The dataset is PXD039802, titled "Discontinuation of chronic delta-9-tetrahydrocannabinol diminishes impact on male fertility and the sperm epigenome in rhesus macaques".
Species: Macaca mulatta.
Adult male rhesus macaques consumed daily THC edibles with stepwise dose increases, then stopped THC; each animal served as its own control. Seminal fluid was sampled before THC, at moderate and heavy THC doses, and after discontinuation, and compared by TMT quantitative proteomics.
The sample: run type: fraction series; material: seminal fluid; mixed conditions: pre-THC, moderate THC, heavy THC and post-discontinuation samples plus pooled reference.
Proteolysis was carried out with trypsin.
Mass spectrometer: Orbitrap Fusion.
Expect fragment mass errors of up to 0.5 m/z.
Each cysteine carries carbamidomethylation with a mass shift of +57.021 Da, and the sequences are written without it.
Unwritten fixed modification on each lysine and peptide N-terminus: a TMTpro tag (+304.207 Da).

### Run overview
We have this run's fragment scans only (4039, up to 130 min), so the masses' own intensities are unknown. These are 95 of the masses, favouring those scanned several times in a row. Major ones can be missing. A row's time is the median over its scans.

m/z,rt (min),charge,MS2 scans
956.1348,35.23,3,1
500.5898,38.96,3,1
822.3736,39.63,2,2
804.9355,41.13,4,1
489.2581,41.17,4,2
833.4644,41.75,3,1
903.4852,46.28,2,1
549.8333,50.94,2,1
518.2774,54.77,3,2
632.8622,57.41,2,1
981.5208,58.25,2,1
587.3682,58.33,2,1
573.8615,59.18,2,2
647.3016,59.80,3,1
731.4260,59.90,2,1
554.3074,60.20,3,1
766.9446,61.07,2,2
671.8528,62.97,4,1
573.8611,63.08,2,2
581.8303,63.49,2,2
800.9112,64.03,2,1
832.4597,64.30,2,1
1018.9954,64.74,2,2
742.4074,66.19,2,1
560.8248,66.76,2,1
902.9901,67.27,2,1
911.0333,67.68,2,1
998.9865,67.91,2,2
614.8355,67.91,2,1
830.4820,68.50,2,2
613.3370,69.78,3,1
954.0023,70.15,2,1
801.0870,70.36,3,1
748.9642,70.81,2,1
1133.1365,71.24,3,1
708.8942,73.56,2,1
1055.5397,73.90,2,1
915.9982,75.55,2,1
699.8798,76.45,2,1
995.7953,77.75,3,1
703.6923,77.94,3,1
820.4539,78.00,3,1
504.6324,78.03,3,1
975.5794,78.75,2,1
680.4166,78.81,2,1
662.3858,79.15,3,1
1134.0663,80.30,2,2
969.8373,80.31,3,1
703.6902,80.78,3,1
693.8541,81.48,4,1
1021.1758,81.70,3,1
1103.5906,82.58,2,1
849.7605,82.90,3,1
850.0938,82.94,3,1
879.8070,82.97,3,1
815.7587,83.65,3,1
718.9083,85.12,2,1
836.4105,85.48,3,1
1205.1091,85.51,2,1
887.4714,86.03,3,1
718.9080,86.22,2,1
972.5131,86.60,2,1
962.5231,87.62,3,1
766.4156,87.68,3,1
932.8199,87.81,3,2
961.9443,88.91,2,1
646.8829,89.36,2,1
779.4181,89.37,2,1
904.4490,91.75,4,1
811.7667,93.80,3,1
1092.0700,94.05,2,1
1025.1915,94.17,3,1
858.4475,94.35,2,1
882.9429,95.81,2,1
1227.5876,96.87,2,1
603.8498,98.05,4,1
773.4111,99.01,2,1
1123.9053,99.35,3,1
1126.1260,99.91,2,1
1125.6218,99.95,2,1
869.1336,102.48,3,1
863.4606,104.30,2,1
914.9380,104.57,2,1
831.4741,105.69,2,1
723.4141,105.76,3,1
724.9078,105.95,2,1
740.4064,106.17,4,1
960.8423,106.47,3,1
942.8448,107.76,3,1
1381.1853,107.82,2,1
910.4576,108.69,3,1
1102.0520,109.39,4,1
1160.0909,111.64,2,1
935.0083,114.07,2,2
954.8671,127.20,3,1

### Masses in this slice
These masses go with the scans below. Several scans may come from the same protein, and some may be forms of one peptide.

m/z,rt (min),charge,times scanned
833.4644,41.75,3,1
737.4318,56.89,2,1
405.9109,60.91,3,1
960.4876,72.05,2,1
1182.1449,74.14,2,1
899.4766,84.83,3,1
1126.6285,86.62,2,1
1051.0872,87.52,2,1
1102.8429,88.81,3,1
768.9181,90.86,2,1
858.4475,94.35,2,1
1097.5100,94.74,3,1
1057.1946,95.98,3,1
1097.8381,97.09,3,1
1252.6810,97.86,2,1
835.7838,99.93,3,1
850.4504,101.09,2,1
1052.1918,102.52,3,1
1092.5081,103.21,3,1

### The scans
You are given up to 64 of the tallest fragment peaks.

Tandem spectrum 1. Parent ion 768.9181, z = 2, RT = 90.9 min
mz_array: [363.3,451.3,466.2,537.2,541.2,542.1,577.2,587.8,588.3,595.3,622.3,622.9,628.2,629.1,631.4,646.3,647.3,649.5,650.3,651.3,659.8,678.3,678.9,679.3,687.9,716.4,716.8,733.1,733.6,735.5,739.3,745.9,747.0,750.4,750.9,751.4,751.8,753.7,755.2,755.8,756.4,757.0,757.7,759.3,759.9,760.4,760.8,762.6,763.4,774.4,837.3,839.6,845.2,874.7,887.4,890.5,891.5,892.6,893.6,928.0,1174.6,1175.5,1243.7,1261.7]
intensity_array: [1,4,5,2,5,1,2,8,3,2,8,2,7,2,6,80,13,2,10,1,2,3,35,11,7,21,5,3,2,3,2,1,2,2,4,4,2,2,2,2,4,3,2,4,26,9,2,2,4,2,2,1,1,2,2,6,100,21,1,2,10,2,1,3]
Proposed peptide: TMLLQPGESLGS (prob. 0.99)
Protein: Prostaglandin-H2 D-isomerase (PTGDS, F7EEW0)
Assignments: 537.2 -> b2+, 622.3 -> a3+, 628.2 -> y7-H2O+, 629.1 -> y7-H2O+ isotope, 646.3 -> y7+, 647.3 -> y7+ isotope, 650.3 -> b3+, 651.3 -> b3+ isotope, 735.5 -> a4+, 756.4 -> y8-H2O+, 759.9 -> parent-H2O++, 763.4 -> b4+, 891.5 -> b5+, 892.6 -> b5+ isotope, 1174.6 -> b8+, 1175.5 -> b8+ isotope, 1261.7 -> b9+

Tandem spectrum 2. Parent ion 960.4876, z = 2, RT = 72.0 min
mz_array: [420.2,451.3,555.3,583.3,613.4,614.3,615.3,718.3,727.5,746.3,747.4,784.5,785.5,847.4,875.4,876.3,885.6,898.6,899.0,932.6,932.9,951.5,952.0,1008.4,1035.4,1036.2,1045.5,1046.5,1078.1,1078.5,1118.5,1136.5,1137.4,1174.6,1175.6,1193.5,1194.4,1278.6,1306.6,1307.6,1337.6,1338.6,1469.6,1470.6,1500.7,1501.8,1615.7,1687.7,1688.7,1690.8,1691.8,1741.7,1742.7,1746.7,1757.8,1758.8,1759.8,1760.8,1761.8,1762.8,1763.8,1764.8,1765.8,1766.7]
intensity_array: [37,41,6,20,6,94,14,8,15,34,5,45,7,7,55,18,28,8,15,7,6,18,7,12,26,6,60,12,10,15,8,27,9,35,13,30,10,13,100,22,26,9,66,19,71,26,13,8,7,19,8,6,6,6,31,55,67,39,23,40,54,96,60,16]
Proposed peptide: DYYECTGIYK (prob. 0.99)
Protein: Neprilysin (MME, F7H3Y6)
Assignments: 420.2 -> b1+, 451.3 -> y1+, 555.3 -> a2+, 583.3 -> b2+, 614.3 -> y2+, 615.3 -> y2+ isotope, 718.3 -> a3+, 727.5 -> y3+, 746.3 -> b3+, 747.4 -> b3+ isotope, 784.5 -> y4+, 785.5 -> y4+ isotope, 847.4 -> a4+, 875.4 -> b4+, 876.3 -> b4+ isotope, 885.6 -> y5+, 951.5 -> parent-H2O++, 1035.4 -> b5+, 1045.5 -> y6+, 1046.5 -> y6+ isotope, 1118.5 -> b6-H2O+, 1136.5 -> b6+, 1137.4 -> b6+ isotope, 1174.6 -> y7+, 1175.6 -> y7+ isotope, 1193.5 -> b7+, 1194.4 -> b7+ isotope, 1278.6 -> a8+, 1306.6 -> b8+, 1307.6 -> b8+ isotope, 1337.6 -> y8+, 1338.6 -> y8+ isotope, 1469.6 -> b9+, 1470.6 -> b9+ isotope, 1500.7 -> y9+, 1501.8 -> y9+ isotope

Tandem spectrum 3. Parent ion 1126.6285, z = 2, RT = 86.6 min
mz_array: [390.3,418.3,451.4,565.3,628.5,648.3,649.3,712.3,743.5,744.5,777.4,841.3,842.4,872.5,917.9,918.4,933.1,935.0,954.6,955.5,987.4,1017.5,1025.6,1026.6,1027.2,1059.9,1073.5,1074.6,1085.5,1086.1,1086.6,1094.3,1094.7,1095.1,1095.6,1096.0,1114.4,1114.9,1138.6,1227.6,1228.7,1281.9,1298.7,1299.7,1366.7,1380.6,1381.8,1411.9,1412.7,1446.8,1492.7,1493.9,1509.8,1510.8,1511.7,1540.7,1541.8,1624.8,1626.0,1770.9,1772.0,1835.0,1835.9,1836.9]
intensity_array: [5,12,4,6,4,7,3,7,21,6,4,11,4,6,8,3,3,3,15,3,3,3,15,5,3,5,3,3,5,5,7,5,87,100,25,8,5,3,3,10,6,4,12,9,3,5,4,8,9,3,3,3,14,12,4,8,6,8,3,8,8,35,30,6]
Proposed peptide: LPIDENQLALEM(ox)NK (prob. 0.99)
Protein: Neprilysin (MME, F7H3Y6)
Assignments: 390.3 -> a1+, 418.3 -> b1+, 451.4 -> y1+, 565.3 -> y2+, 628.5 -> b3+, 712.3 -> y3+, 743.5 -> b4+, 744.5 -> b4+ isotope, 841.3 -> y4+, 842.4 -> y4+ isotope, 872.5 -> b5+, 917.9 -> y13++, 954.6 -> y5+, 955.5 -> y5+ isotope, 1025.6 -> y6+, 1026.6 -> y6+ isotope, 1086.6 -> a7+, 1138.6 -> y7+, 1227.6 -> b8+, 1228.7 -> b8+ isotope, 1298.7 -> b9+, 1299.7 -> b9+ isotope, 1411.9 -> b10+, 1509.8 -> y10+, 1510.8 -> y10+ isotope, 1540.7 -> b11+, 1541.8 -> b11+ isotope, 1624.8 -> y11+, 1626.0 -> y11+ isotope, 1835.0 -> y13+, 1835.9 -> y13+ isotope

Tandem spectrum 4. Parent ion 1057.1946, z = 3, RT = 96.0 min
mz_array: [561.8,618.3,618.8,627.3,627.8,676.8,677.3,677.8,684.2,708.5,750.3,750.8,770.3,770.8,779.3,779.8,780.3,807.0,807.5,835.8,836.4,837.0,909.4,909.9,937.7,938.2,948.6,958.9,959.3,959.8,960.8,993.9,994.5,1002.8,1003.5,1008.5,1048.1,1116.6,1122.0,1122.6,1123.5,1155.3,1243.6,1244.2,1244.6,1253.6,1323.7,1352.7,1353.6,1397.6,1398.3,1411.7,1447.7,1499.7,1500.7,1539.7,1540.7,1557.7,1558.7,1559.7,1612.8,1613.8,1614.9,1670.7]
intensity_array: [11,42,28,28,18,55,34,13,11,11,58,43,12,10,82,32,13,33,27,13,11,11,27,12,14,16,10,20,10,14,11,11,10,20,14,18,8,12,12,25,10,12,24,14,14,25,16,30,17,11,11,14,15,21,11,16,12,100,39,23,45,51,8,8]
Proposed peptide: AQGFTEDSIVFLPQTDKCM(ox)TEQ (prob. 0.99)
Protein: Prostaglandin-H2 D-isomerase (PTGDS, F7EEW0)
Assignments: 676.8 -> b10++, 684.2 -> y5+, 750.3 -> b11++, 779.3 -> y10++, 807.0 -> b12++, 835.8 -> y11++, 909.4 -> y12++, 958.9 -> y13++, 1116.6 -> y16++, 1122.6 -> b8-H2O+, 1243.6 -> b17++, 1253.6 -> b9+, 1323.7 -> b18++, 1352.7 -> b10+, 1353.6 -> b10+ isotope, 1397.6 -> y21++ or b19++, 1447.7 -> b20++, 1499.7 -> b11+, 1500.7 -> b11+ isotope, 1557.7 -> y10+, 1558.7 -> y10+ isotope, 1612.8 -> b12+, 1613.8 -> b12+ isotope, 1670.7 -> y11+

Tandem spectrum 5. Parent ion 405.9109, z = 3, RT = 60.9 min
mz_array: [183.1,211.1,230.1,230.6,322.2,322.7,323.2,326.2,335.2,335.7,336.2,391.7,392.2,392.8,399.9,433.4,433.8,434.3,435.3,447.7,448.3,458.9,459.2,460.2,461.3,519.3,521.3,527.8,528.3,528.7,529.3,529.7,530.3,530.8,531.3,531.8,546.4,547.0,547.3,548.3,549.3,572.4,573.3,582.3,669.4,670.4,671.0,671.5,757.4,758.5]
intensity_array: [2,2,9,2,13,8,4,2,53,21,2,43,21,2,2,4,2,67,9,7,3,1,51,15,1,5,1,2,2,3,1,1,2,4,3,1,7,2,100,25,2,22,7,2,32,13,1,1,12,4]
Proposed peptide: EIPLHFR (prob. 0.99)
Protein: Peptidase metallopeptidase domain-containing protein (EGK_05766, A0A8J8XUI8)
Assignments: 230.1 -> y3++, 322.2 -> y2+, 322.7 -> b3++, 335.2 -> y5++, 391.7 -> y6++, 434.3 -> b1+, 435.3 -> b1+ isotope, 447.7 -> b5++, 459.2 -> y3+, 460.2 -> y3+ isotope, 519.3 -> a2+, 547.3 -> b2+, 548.3 -> b2+ isotope, 572.4 -> y4+, 573.3 -> y4+ isotope, 669.4 -> y5+, 670.4 -> y5+ isotope, 757.4 -> b4+, 758.5 -> b4+ isotope

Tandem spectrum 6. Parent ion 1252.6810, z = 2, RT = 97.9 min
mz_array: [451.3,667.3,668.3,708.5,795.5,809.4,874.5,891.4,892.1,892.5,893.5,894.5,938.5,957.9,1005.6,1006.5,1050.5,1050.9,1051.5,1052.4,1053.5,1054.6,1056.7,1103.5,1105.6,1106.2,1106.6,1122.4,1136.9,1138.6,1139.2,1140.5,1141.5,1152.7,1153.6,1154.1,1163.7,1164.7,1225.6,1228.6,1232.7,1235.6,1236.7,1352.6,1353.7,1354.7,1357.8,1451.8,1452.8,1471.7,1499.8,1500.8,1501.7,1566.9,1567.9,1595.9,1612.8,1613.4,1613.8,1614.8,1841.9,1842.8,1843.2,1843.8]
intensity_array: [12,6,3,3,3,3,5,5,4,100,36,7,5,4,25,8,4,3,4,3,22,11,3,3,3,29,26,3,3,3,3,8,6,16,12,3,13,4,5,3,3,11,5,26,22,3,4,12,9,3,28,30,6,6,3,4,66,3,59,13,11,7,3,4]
Compared with scan 4, this peptide measures about 665.21 Da lighter. The peaks in common include scan 4's b10+, b11+ and b12+. Shifted by that mass: scan 4's y10+ to 892.5 (y5+ here), y11+ to 1005.6 (y6+ here).
Proposed peptide: AQGFTEDSIVFLPQTDK (prob. 0.99)
Protein: Prostaglandin-H2 D-isomerase (PTGDS, F7EEW0)
Assignments: 451.3 -> y1+, 667.3 -> y3+, 668.3 -> y3+ isotope, 708.5 -> b4+, 795.5 -> y4+, 809.4 -> b5+, 874.5 -> y5-H2O+, 892.5 -> y5+, 893.5 -> y5+ isotope, 938.5 -> b6+, 1005.6 -> y6+, 1006.5 -> y6+ isotope, 1053.5 -> b7+, 1054.6 -> b7+ isotope, 1122.4 -> b8-H2O+, 1140.5 -> b8+, 1141.5 -> b8+ isotope, 1152.7 -> y7+, 1153.6 -> y7+ isotope, 1225.6 -> a9+, 1235.6 -> b9-H2O+, 1352.6 -> b10+, 1353.7 -> b10+ isotope, 1451.8 -> y10+, 1452.8 -> y10+ isotope, 1471.7 -> a11+, 1499.8 -> b11+, 1500.8 -> b11+ isotope, 1566.9 -> y11+, 1567.9 -> y11+ isotope, 1595.9 -> b12-NH3+, 1612.8 -> b12+

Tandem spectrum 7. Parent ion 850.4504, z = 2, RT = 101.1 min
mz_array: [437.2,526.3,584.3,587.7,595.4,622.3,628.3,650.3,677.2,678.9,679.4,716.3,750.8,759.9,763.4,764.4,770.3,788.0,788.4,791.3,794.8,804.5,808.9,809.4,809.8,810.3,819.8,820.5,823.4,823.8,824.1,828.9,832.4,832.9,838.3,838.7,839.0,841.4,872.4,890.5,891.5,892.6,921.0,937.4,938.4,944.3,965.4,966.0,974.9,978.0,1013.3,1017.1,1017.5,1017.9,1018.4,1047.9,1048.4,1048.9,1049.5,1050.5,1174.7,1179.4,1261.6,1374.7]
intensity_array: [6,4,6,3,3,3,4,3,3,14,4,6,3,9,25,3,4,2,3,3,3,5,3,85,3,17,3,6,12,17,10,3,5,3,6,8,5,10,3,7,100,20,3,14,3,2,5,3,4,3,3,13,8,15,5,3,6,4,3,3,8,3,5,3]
Relative to scan 1, this peptide measures about 163.06 Da heavier. The peaks in common include scan 1's b3+, b4+, b5+, b8+ and b9+. Moved by the same mass: that scan's y7+ to 809.4 (y8+ here).
Proposed peptide: TMLLQPGESLGSY (prob. 0.99)
Protein: Prostaglandin-H2 D-isomerase (PTGDS, F7EEW0)
Assignments: 526.3 -> y5+, 622.3 -> a3+, 650.3 -> b3+, 763.4 -> b4+, 764.4 -> b4+ isotope, 791.3 -> y8-H2O+, 809.4 -> y8+, 841.4 -> parent-H2O++, 891.5 -> b5+, 892.6 -> b5+ isotope, 937.4 -> y9+, 938.4 -> y9+ isotope, 1017.5 -> a7+, 1050.5 -> y10+, 1174.7 -> b8+, 1261.6 -> b9+, 1374.7 -> b10+

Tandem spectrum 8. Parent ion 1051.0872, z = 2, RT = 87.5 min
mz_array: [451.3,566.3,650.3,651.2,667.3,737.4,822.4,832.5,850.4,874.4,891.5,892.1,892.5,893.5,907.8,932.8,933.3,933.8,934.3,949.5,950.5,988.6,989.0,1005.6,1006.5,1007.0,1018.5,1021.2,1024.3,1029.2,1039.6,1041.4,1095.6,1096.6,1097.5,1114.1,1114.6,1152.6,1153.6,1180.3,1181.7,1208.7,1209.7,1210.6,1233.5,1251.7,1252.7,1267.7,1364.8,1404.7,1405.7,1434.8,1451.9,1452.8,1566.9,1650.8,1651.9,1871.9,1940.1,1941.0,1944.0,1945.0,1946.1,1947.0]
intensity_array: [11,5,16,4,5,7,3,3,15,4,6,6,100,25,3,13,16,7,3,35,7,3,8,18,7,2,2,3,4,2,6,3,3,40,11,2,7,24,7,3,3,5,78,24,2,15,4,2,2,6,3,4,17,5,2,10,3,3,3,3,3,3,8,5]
Compared with scan 6, the neutral mass is about 403.19 Da lighter. Recurring here: scan 6's y1+, y3+, y5+, y6+, y7+, y10+ and y11+. Moved by the same mass: scan 6's b7+ to 650.3 (b3+ here), b8+ to 737.4 (b4+ here), b10+ to 949.5 (b6+ here), b11+ to 1096.6 (b7+ here), b12+ to 1209.7 (b8+ here).
Proposed peptide: TEDSIVFLPQTDK (prob. 0.99)
Protein: Prostaglandin-H2 D-isomerase (PTGDS, F7EEW0)
Assignments: 451.3 -> y1+, 566.3 -> y2+, 650.3 -> b3+, 651.2 -> b3+ isotope, 667.3 -> y3+, 737.4 -> b4+, 822.4 -> a5+, 832.5 -> b5-H2O+, 850.4 -> b5+, 892.5 -> y5+, 893.5 -> y5+ isotope, 949.5 -> b6+, 950.5 -> b6+ isotope, 988.6 -> y6-NH3+, 1005.6 -> y6+, 1006.5 -> y6+ isotope, 1096.6 -> b7+, 1097.5 -> b7+ isotope, 1152.6 -> y7+, 1153.6 -> y7+ isotope, 1181.7 -> a8+, 1209.7 -> b8+, 1210.6 -> b8+ isotope, 1251.7 -> y8+, 1252.7 -> y8+ isotope, 1364.8 -> y9+, 1451.9 -> y10+, 1452.8 -> y10+ isotope, 1566.9 -> y11+, 1650.8 -> b12+, 1651.9 -> b12+ isotope

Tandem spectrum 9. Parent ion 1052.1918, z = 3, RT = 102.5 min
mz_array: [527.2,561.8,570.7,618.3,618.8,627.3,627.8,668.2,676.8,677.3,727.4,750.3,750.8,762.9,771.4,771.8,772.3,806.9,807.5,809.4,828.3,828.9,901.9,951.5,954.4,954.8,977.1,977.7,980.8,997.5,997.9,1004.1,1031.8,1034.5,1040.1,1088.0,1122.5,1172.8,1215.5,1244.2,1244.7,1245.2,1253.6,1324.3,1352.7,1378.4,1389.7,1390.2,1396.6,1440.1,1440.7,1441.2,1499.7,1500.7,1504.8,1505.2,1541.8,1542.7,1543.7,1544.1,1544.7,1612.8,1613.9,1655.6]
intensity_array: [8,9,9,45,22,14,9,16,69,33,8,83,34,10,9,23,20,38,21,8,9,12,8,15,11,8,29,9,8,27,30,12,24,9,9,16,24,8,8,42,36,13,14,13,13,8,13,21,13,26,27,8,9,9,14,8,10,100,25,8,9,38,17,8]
Compared with scan 4, this peptide measures about 15.01 Da lighter. Recurring here: that scan's b9+, b10+, b10++, b11+, b11++, b12+ and b12++. Moved by the same mass, divided by the ion's charge: scan 4's b20++ to 1440.7, y10+ to 1542.7, y11+ to 1655.6, y11++ to 828.3, y12++ to 901.9.
Proposed peptide: AQGFTEDSIVFLPQ(deam)TDKCMTEQ (prob. 0.95)
Protein: Prostaglandin-H2 D-isomerase (PTGDS, F7EEW0)
Assignments: 668.2 -> y5+, 676.8 -> b10++, 750.3 -> b11++, 806.9 -> b12++, 809.4 -> b5+, 828.3 -> y11++, 901.9 -> y12++, 951.5 -> y13++, 1122.5 -> b8-H2O+, 1215.5 -> y7+, 1244.2 -> b17++, 1253.6 -> b9+, 1324.3 -> b18++, 1352.7 -> b10+, 1389.7 -> b19++, 1440.7 -> b20++, 1499.7 -> b11+, 1500.7 -> b11+ isotope, 1504.8 -> b21++, 1542.7 -> y10+, 1543.7 -> y10+ isotope, 1612.8 -> b12+, 1613.9 -> b12+ isotope, 1655.6 -> y11+

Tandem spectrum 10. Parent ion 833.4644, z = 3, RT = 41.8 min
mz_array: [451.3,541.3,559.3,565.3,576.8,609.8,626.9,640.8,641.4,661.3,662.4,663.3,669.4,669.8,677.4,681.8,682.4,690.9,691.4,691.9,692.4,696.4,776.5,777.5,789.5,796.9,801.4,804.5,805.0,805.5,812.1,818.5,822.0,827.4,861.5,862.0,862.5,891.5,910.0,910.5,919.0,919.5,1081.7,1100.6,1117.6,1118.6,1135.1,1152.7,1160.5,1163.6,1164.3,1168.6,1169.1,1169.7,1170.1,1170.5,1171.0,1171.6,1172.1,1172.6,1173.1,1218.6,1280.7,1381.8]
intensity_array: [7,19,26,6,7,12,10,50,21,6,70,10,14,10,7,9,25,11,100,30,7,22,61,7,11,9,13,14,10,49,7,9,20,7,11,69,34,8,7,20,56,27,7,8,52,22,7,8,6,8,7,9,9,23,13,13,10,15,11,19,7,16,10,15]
Proposed peptide: KSGAEAQTPEDNPNK (prob. 0.99)
Protein: Trans-golgi network protein 2 (TGOLN2, A0A1D5QHS8)
Assignments: 451.3 -> y1+, 541.3 -> b5++, 559.3 -> y7++, 565.3 -> y2+, 576.8 -> b6++, 609.8 -> y8++, 640.8 -> b7++, 662.4 -> y3+, 663.3 -> y3+ isotope, 691.4 -> b8++, 776.5 -> y4+, 777.5 -> y4+ isotope, 804.5 -> b10++, 862.0 -> b11++, 891.5 -> y5+, 910.0 -> b12-H2O++, 919.0 -> b12++, 1081.7 -> b5+, 1100.6 -> y7-NH3+, 1117.6 -> y7+, 1118.6 -> y7+ isotope, 1152.7 -> b6+, 1218.6 -> y8+, 1280.7 -> b7+, 1381.8 -> b8+

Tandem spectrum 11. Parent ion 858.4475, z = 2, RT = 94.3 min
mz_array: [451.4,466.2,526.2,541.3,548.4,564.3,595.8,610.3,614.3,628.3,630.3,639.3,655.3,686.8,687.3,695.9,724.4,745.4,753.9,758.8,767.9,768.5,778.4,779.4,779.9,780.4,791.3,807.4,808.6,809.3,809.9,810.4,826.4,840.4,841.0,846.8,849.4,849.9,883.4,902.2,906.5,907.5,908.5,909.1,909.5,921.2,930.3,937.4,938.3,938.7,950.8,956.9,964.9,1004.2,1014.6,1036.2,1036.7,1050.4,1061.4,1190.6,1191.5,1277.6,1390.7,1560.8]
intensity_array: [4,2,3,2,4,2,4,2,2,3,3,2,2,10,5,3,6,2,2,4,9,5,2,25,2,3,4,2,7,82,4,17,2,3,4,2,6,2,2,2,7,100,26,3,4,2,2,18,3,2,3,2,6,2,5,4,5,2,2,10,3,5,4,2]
Relative to scan 7, this peptide measures about 15.99 Da heavier. The peaks in common include that scan's y5+, y8+ and y9+. Moved by the same mass: scan 7's b4+ to 779.4, b5+ to 907.5, b8+ to 1190.6, b9+ to 1277.6, b10+ to 1390.7.
Proposed peptide: TM(ox)LLQPGESLGSY (prob. 0.99)
Protein: Prostaglandin-H2 D-isomerase (PTGDS, F7EEW0)
Assignments: 526.2 -> y5+, 779.4 -> b4+, 791.3 -> y8-H2O+, 809.3 -> y8+, 849.4 -> parent-H2O++, 907.5 -> b5+, 908.5 -> b5+ isotope, 937.4 -> y9+, 938.3 -> y9+ isotope, 1190.6 -> b8+, 1191.5 -> b8+ isotope, 1277.6 -> b9+, 1390.7 -> b10+

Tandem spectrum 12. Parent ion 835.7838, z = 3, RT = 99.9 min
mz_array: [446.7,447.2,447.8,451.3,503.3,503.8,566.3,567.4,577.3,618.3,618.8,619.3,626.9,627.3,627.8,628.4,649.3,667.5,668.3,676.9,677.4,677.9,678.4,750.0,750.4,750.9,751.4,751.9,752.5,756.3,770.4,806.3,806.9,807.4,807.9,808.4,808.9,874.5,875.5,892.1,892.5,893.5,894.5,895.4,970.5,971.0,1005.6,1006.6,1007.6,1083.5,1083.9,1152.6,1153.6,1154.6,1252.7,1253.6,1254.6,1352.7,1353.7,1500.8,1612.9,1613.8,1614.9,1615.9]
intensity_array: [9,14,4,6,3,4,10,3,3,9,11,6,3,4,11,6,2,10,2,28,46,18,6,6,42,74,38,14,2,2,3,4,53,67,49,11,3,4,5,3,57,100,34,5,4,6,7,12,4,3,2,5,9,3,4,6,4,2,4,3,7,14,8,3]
Proposed peptide: AQGFTEDSIVFLPQ(deam)TDK (prob. 0.40); or AQ(deam)GFTEDSIVFLPQTDK (prob. 0.15); or other (prob. 0.45)
Protein: Prostaglandin-H2 D-isomerase (PTGDS, F7EEW0), if the peptide is right
Assignments (top candidate): 447.2 -> y5++, 451.3 -> y1+, 503.8 -> y6++, 566.3 -> y2+, 567.4 -> y2+ isotope, 577.3 -> y7++, 626.9 -> y8++, 627.8 -> b9++, 649.3 -> y3-H2O+, 667.5 -> y3+, 668.3 -> y3+ isotope, 676.9 -> b10++, 750.9 -> b11++, 807.4 -> b12++, 875.5 -> y5-H2O+, 893.5 -> y5+, 894.5 -> y5+ isotope, 970.5 -> b15++, 1006.6 -> y6+, 1007.6 -> y6+ isotope, 1153.6 -> y7+, 1154.6 -> y7+ isotope, 1252.7 -> y8+, 1253.6 -> b9+, 1254.6 -> b9+ isotope, 1352.7 -> b10+, 1612.9 -> b12+

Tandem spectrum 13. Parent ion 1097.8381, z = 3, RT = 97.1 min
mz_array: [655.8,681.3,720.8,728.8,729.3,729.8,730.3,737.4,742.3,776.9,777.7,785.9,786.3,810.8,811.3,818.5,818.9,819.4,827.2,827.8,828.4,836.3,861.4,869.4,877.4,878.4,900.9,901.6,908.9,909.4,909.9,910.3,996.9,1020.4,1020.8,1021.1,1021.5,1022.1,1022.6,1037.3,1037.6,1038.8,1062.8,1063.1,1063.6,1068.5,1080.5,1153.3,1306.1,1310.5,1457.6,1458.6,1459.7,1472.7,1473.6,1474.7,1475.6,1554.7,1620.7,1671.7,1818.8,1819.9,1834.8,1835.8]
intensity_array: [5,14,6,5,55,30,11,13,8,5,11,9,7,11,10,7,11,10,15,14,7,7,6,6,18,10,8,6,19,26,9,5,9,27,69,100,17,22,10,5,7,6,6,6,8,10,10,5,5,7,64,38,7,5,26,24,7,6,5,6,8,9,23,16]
Proposed peptide: DFNPVCGTDM(ox)ITYPN(deam)ECTLCMK (prob. 0.45); or DFNPVCGTDMITYPN(deam)ECTLCM(ox)K (prob. 0.45); or other (prob. 0.10)
Protein: Serine peptidase inhibitor, Kazal type 2 (SPINK2, A0A5F8AE39)
Assignments (top candidate): 655.8 -> b9++, 681.3 -> b3+, 729.3 -> y9++ or b10++, 742.3 -> y3+, 776.9 -> b11-H2O++, 785.9 -> b11++, 810.8 -> y10++, 827.2 -> b12-H2O++, 836.3 -> b12++, 861.4 -> y11++, 877.4 -> b5+, 878.4 -> b5+ isotope, 908.9 -> b13-H2O++ or y12-H2O++, 1020.4 -> b6-NH3+, 1037.6 -> b6+, 1038.8 -> b6+ isotope, 1306.1 -> y19++, 1310.5 -> b9+, 1457.6 -> y9+ or b10+, 1620.7 -> y10+, 1671.7 -> b12+, 1834.8 -> b13+ or y12+

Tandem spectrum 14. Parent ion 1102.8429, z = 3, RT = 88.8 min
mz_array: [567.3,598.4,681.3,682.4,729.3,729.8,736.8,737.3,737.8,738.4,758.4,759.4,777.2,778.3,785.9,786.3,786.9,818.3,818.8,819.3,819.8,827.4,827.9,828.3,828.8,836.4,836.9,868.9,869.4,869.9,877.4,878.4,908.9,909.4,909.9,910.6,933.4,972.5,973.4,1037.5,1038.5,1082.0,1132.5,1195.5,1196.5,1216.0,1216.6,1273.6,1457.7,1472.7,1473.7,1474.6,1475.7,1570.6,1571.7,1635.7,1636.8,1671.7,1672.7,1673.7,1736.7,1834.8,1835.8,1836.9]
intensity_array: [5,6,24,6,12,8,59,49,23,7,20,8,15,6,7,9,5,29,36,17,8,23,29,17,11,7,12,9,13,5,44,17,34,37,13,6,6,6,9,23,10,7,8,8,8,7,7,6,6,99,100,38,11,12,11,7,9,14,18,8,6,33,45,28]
Proposed peptide: DFNPVCGTDM(ox)ITYPNECTLCM(ox)K (prob. 0.99)
Protein: Serine peptidase inhibitor, Kazal type 2 (SPINK2, A0A5F8AE39)
Assignments: 567.3 -> b2+, 598.4 -> y2+, 681.3 -> b3+, 682.4 -> b3+ isotope, 729.3 -> b10++, 736.8 -> y9++, 758.4 -> y3+, 759.4 -> y3+ isotope, 786.3 -> b11++, 818.8 -> y10++, 827.4 -> b12-H2O++, 836.9 -> b12++, 869.4 -> y11++, 877.4 -> b5+, 878.4 -> b5+ isotope, 908.9 -> b13-H2O++, 972.5 -> y5+, 1037.5 -> b6+, 1038.5 -> b6+ isotope, 1132.5 -> y6+, 1195.5 -> b8+, 1196.5 -> b8+ isotope, 1216.0 -> y17++, 1457.7 -> b10+, 1472.7 -> y9+, 1473.7 -> y9+ isotope, 1570.6 -> b11+, 1571.7 -> b11+ isotope, 1635.7 -> y10+, 1671.7 -> b12+, 1736.7 -> y11+, 1834.8 -> b13+, 1835.8 -> b13+ isotope

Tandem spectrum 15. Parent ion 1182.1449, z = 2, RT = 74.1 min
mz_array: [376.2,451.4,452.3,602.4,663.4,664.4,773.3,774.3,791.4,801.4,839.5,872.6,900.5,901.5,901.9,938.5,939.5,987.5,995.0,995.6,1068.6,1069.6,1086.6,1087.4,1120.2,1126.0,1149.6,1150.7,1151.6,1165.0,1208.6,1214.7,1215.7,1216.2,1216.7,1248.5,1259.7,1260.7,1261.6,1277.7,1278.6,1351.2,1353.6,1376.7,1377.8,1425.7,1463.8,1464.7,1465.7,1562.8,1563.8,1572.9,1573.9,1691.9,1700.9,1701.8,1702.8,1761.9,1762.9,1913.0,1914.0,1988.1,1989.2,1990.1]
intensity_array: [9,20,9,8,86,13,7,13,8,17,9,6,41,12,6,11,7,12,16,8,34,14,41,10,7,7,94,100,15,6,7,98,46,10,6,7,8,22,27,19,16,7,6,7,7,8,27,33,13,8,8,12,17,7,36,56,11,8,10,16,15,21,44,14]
Proposed peptide: APEAQVSVQPNFQPDK (prob. 0.99)
Protein: Prostaglandin-H2 D-isomerase (PTGDS, F7EEW0)
Assignments: 376.2 -> b1+, 451.4 -> y1+, 602.4 -> b3+, 663.4 -> y3+, 664.4 -> y3+ isotope, 791.4 -> y4+, 801.4 -> b5+, 900.5 -> b6+, 901.5 -> b6+ isotope, 938.5 -> y5+, 939.5 -> y5+ isotope, 987.5 -> b7+, 995.0 -> y15++, 1068.6 -> b8-H2O+, 1086.6 -> b8+, 1149.6 -> y7+, 1214.7 -> b9+, 1215.7 -> b9+ isotope, 1259.7 -> y8-H2O+, 1260.7 -> y8-NH3+, 1277.7 -> y8+, 1278.6 -> y8+ isotope, 1376.7 -> y9+, 1377.8 -> y9+ isotope, 1425.7 -> b11+, 1463.8 -> y10+, 1562.8 -> y11+, 1563.8 -> y11+ isotope, 1572.9 -> b12+, 1700.9 -> b13+, 1761.9 -> y13+, 1762.9 -> y13+ isotope, 1913.0 -> b15+, 1914.0 -> b15+ isotope, 1988.1 -> y15+

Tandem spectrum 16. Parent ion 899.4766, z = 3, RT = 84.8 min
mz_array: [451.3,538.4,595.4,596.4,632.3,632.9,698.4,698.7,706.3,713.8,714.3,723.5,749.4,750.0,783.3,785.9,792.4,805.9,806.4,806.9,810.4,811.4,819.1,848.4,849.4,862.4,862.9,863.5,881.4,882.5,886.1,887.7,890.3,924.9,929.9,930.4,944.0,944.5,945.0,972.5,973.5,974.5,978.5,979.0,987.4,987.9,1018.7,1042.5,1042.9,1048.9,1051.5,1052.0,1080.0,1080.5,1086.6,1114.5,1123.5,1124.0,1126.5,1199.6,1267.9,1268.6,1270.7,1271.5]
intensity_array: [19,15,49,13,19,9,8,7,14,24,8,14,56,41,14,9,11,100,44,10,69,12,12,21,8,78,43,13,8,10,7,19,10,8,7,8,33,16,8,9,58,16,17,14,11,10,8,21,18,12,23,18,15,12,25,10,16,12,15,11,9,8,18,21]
Proposed peptide: VVETDYDHYALLYSQGSK (prob. 0.99)
Protein: Prostaglandin-H2 D-isomerase (PTGDS, F7EEW0)
Assignments: 451.3 -> y1+, 538.4 -> y2+, 595.4 -> y3+, 596.4 -> y3+ isotope, 632.3 -> b3+, 713.8 -> b9++, 723.5 -> y4+, 749.4 -> b10++, 785.9 -> y11++, 792.4 -> y5-H2O+, 805.9 -> b11++, 810.4 -> y5+, 811.4 -> y5+ isotope, 848.4 -> b5+, 849.4 -> b5+ isotope, 862.4 -> b12++, 924.9 -> y13++, 944.0 -> b13++, 973.5 -> y6+, 974.5 -> y6+ isotope, 978.5 -> b14-H2O++, 987.4 -> b14++, 1042.5 -> b15-H2O++, 1051.5 -> b15++, 1080.0 -> b16++, 1086.6 -> y7+, 1114.5 -> b17-H2O++, 1123.5 -> b17++, 1126.5 -> b7+, 1199.6 -> y8+, 1270.7 -> y9+

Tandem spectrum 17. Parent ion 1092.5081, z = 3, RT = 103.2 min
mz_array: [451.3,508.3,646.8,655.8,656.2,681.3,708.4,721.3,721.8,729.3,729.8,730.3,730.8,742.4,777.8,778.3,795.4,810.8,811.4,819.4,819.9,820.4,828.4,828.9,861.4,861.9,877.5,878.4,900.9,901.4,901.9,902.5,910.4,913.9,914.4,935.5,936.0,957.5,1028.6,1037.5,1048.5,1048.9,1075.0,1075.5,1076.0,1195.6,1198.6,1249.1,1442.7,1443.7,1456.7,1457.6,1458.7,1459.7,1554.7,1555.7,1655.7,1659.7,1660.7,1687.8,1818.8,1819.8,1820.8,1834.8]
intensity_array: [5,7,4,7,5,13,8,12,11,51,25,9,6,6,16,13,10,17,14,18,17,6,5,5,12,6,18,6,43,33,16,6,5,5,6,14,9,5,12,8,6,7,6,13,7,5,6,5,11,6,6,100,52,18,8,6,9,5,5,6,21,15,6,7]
Against scan 14, the neutral mass is about 31.00 Da lighter. The peaks in common include that scan's b3+, b5+, b6+ and b8+.
Proposed peptide: DFNPVCGTDMITYPN(deam)ECTLCMK (prob. 0.70); or other (prob. 0.30)
Protein: Serine peptidase inhibitor, Kazal type 2 (SPINK2, A0A5F8AE39), if the peptide is right
Assignments: 451.3 -> y1+, 655.8 -> b9++, 681.3 -> b3+, 721.3 -> b10++, 729.3 -> y9++, 742.4 -> y3+, 777.8 -> b11++, 810.8 -> y10++, 819.4 -> b12-H2O++, 828.9 -> b12++, 861.4 -> y11++, 877.5 -> b5+, 878.4 -> b5+ isotope, 900.9 -> b13-H2O++, 1037.5 -> b6+, 1195.6 -> b8+, 1457.6 -> y9+, 1458.7 -> y9+ isotope, 1554.7 -> b11+, 1555.7 -> b11+ isotope, 1655.7 -> b12+, 1818.8 -> b13+, 1819.8 -> b13+ isotope, 1834.8 -> y12+

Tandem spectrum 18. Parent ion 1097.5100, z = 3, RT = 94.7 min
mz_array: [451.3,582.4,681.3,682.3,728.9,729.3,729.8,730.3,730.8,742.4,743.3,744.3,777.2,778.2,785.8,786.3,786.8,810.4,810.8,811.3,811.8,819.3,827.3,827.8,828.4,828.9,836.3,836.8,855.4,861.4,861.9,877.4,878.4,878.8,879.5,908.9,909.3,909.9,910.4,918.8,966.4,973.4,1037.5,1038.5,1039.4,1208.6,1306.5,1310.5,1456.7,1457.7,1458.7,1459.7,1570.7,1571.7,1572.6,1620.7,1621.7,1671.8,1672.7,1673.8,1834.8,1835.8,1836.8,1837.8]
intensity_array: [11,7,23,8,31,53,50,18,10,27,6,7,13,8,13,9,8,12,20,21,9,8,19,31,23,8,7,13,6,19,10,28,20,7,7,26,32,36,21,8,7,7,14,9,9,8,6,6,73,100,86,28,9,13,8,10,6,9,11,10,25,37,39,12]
Compared with scan 14, the neutral mass is about 16.00 Da lighter. The peaks in common include that scan's b3+, b5+, b6+, b10+, b11+, b12+, b12++ and b13+. Shifted by that mass, divided by the ion's charge: that scan's y2+ to 582.4, y3+ to 742.4, y9+ to 1456.7, y9++ to 728.9, y10++ to 810.8.
Proposed peptide: DFNPVCGTDM(ox)ITYPNECTLCMK (prob. 0.99)
Protein: Serine peptidase inhibitor, Kazal type 2 (SPINK2, A0A5F8AE39)
Assignments: 451.3 -> y1+, 582.4 -> y2+, 681.3 -> b3+, 682.3 -> b3+ isotope, 728.9 -> y9++, 742.4 -> y3+, 743.3 -> y3+ isotope, 785.8 -> b11++, 810.8 -> y10++, 827.8 -> b12-H2O++, 836.8 -> b12++, 855.4 -> y4+, 861.4 -> y11++, 877.4 -> b5+, 878.4 -> b5+ isotope, 966.4 -> b14++, 1037.5 -> b6+, 1038.5 -> b6+ isotope, 1039.4 -> y14-H2O++, 1310.5 -> b9+, 1456.7 -> y9+, 1457.7 -> b10+, 1458.7 -> b10+ isotope, 1570.7 -> b11+, 1671.8 -> b12+, 1672.7 -> b12+ isotope, 1834.8 -> b13+

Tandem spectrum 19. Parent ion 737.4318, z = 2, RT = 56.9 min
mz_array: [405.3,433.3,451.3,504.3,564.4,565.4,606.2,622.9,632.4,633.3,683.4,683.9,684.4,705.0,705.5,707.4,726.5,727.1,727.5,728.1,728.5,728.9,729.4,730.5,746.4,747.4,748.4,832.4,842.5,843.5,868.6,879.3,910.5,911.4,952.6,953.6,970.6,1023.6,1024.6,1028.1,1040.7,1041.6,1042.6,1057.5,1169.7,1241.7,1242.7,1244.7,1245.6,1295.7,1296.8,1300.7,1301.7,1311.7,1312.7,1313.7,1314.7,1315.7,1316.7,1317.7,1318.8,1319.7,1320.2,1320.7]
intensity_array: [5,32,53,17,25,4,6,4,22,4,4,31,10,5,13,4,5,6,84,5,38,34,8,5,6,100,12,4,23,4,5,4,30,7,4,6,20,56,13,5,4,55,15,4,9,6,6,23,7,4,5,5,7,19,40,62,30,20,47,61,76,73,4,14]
Proposed peptide: QAQDYLK (prob. 0.99)
Protein: Peptidase metallopeptidase domain-containing protein (EGK_05766, A0A8J8XUI8)
Assignments: 405.3 -> a1+, 433.3 -> b1+, 451.3 -> y1+, 504.3 -> b2+, 564.4 -> y2+, 565.4 -> y2+ isotope, 632.4 -> b3+, 633.3 -> b3+ isotope, 727.5 -> y3+, 728.9 -> parent-H2O++, 747.4 -> b4+, 748.4 -> b4+ isotope, 842.5 -> y4+, 843.5 -> y4+ isotope, 910.5 -> b5+, 911.4 -> b5+ isotope, 952.6 -> y5-H2O+, 953.6 -> y5-NH3+, 970.6 -> y5+, 1023.6 -> b6+, 1041.6 -> y6+, 1042.6 -> y6+ isotope

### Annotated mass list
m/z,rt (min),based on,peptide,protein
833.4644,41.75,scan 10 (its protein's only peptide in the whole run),KSGAEAQTPEDNPNK,TGOLN2 (rests on one peptide)
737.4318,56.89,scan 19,QAQDYLK,Peptidase metallopeptidase domain-containing protein (A0A8J8XUI8)
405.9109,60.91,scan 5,EIPLHFR,Peptidase metallopeptidase domain-containing protein (A0A8J8XUI8)
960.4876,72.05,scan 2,DYYECTGIYK,MME
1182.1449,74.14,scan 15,APEAQVSVQPNFQPDK,PTGDS
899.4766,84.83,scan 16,VVETDYDHYALLYSQGSK,PTGDS
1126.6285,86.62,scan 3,LPIDENQLALEM(ox)NK,MME
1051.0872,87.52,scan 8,TEDSIVFLPQTDK,PTGDS
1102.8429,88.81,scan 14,DFNPVCGTDM(ox)ITYPNECTLCM(ox)K,SPINK2
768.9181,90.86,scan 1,TMLLQPGESLGS,PTGDS
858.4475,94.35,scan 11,TM(ox)LLQPGESLGSY,PTGDS
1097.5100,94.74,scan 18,DFNPVCGTDM(ox)ITYPNECTLCMK,SPINK2
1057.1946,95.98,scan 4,AQGFTEDSIVFLPQTDKCM(ox)TEQ,PTGDS
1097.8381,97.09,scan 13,DFNPVCGTDM(ox)ITYPN(deam)ECTLCMK (site uncertain),SPINK2
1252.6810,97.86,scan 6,AQGFTEDSIVFLPQTDK,PTGDS
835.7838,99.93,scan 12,AQGFTEDSIVFLPQ(deam)TDK (only a guess),"PTGDS, if the peptide is right"
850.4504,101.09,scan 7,TMLLQPGESLGSY,PTGDS
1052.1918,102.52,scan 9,AQGFTEDSIVFLPQ(deam)TDKCMTEQ,PTGDS
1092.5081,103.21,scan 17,DFNPVCGTDMITYPN(deam)ECTLCMK (uncertain),"SPINK2, if the peptide is right"

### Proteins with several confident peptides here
- Scans 1, 4, 6, 7, 8, 9, 11, 15 and 16: 7 peptides of Prostaglandin-H2 D-isomerase (PTGDS, F7EEW0). These scans cover residues 23-38, 93-105, 120-137 and 169-190 of its 190 residues. Scan 12 may belong here too.
- Scans 2 and 3: 2 peptides of Neprilysin (MME, F7H3Y6). These scans cover residues 230-239 and 262-275 of its 750 residues.
- Scans 5 and 19: 2 peptides of Peptidase metallopeptidase domain-containing protein (EGK_05766, A0A8J8XUI8). These scans cover residues 37-43 and 142-148 of its 270 residues.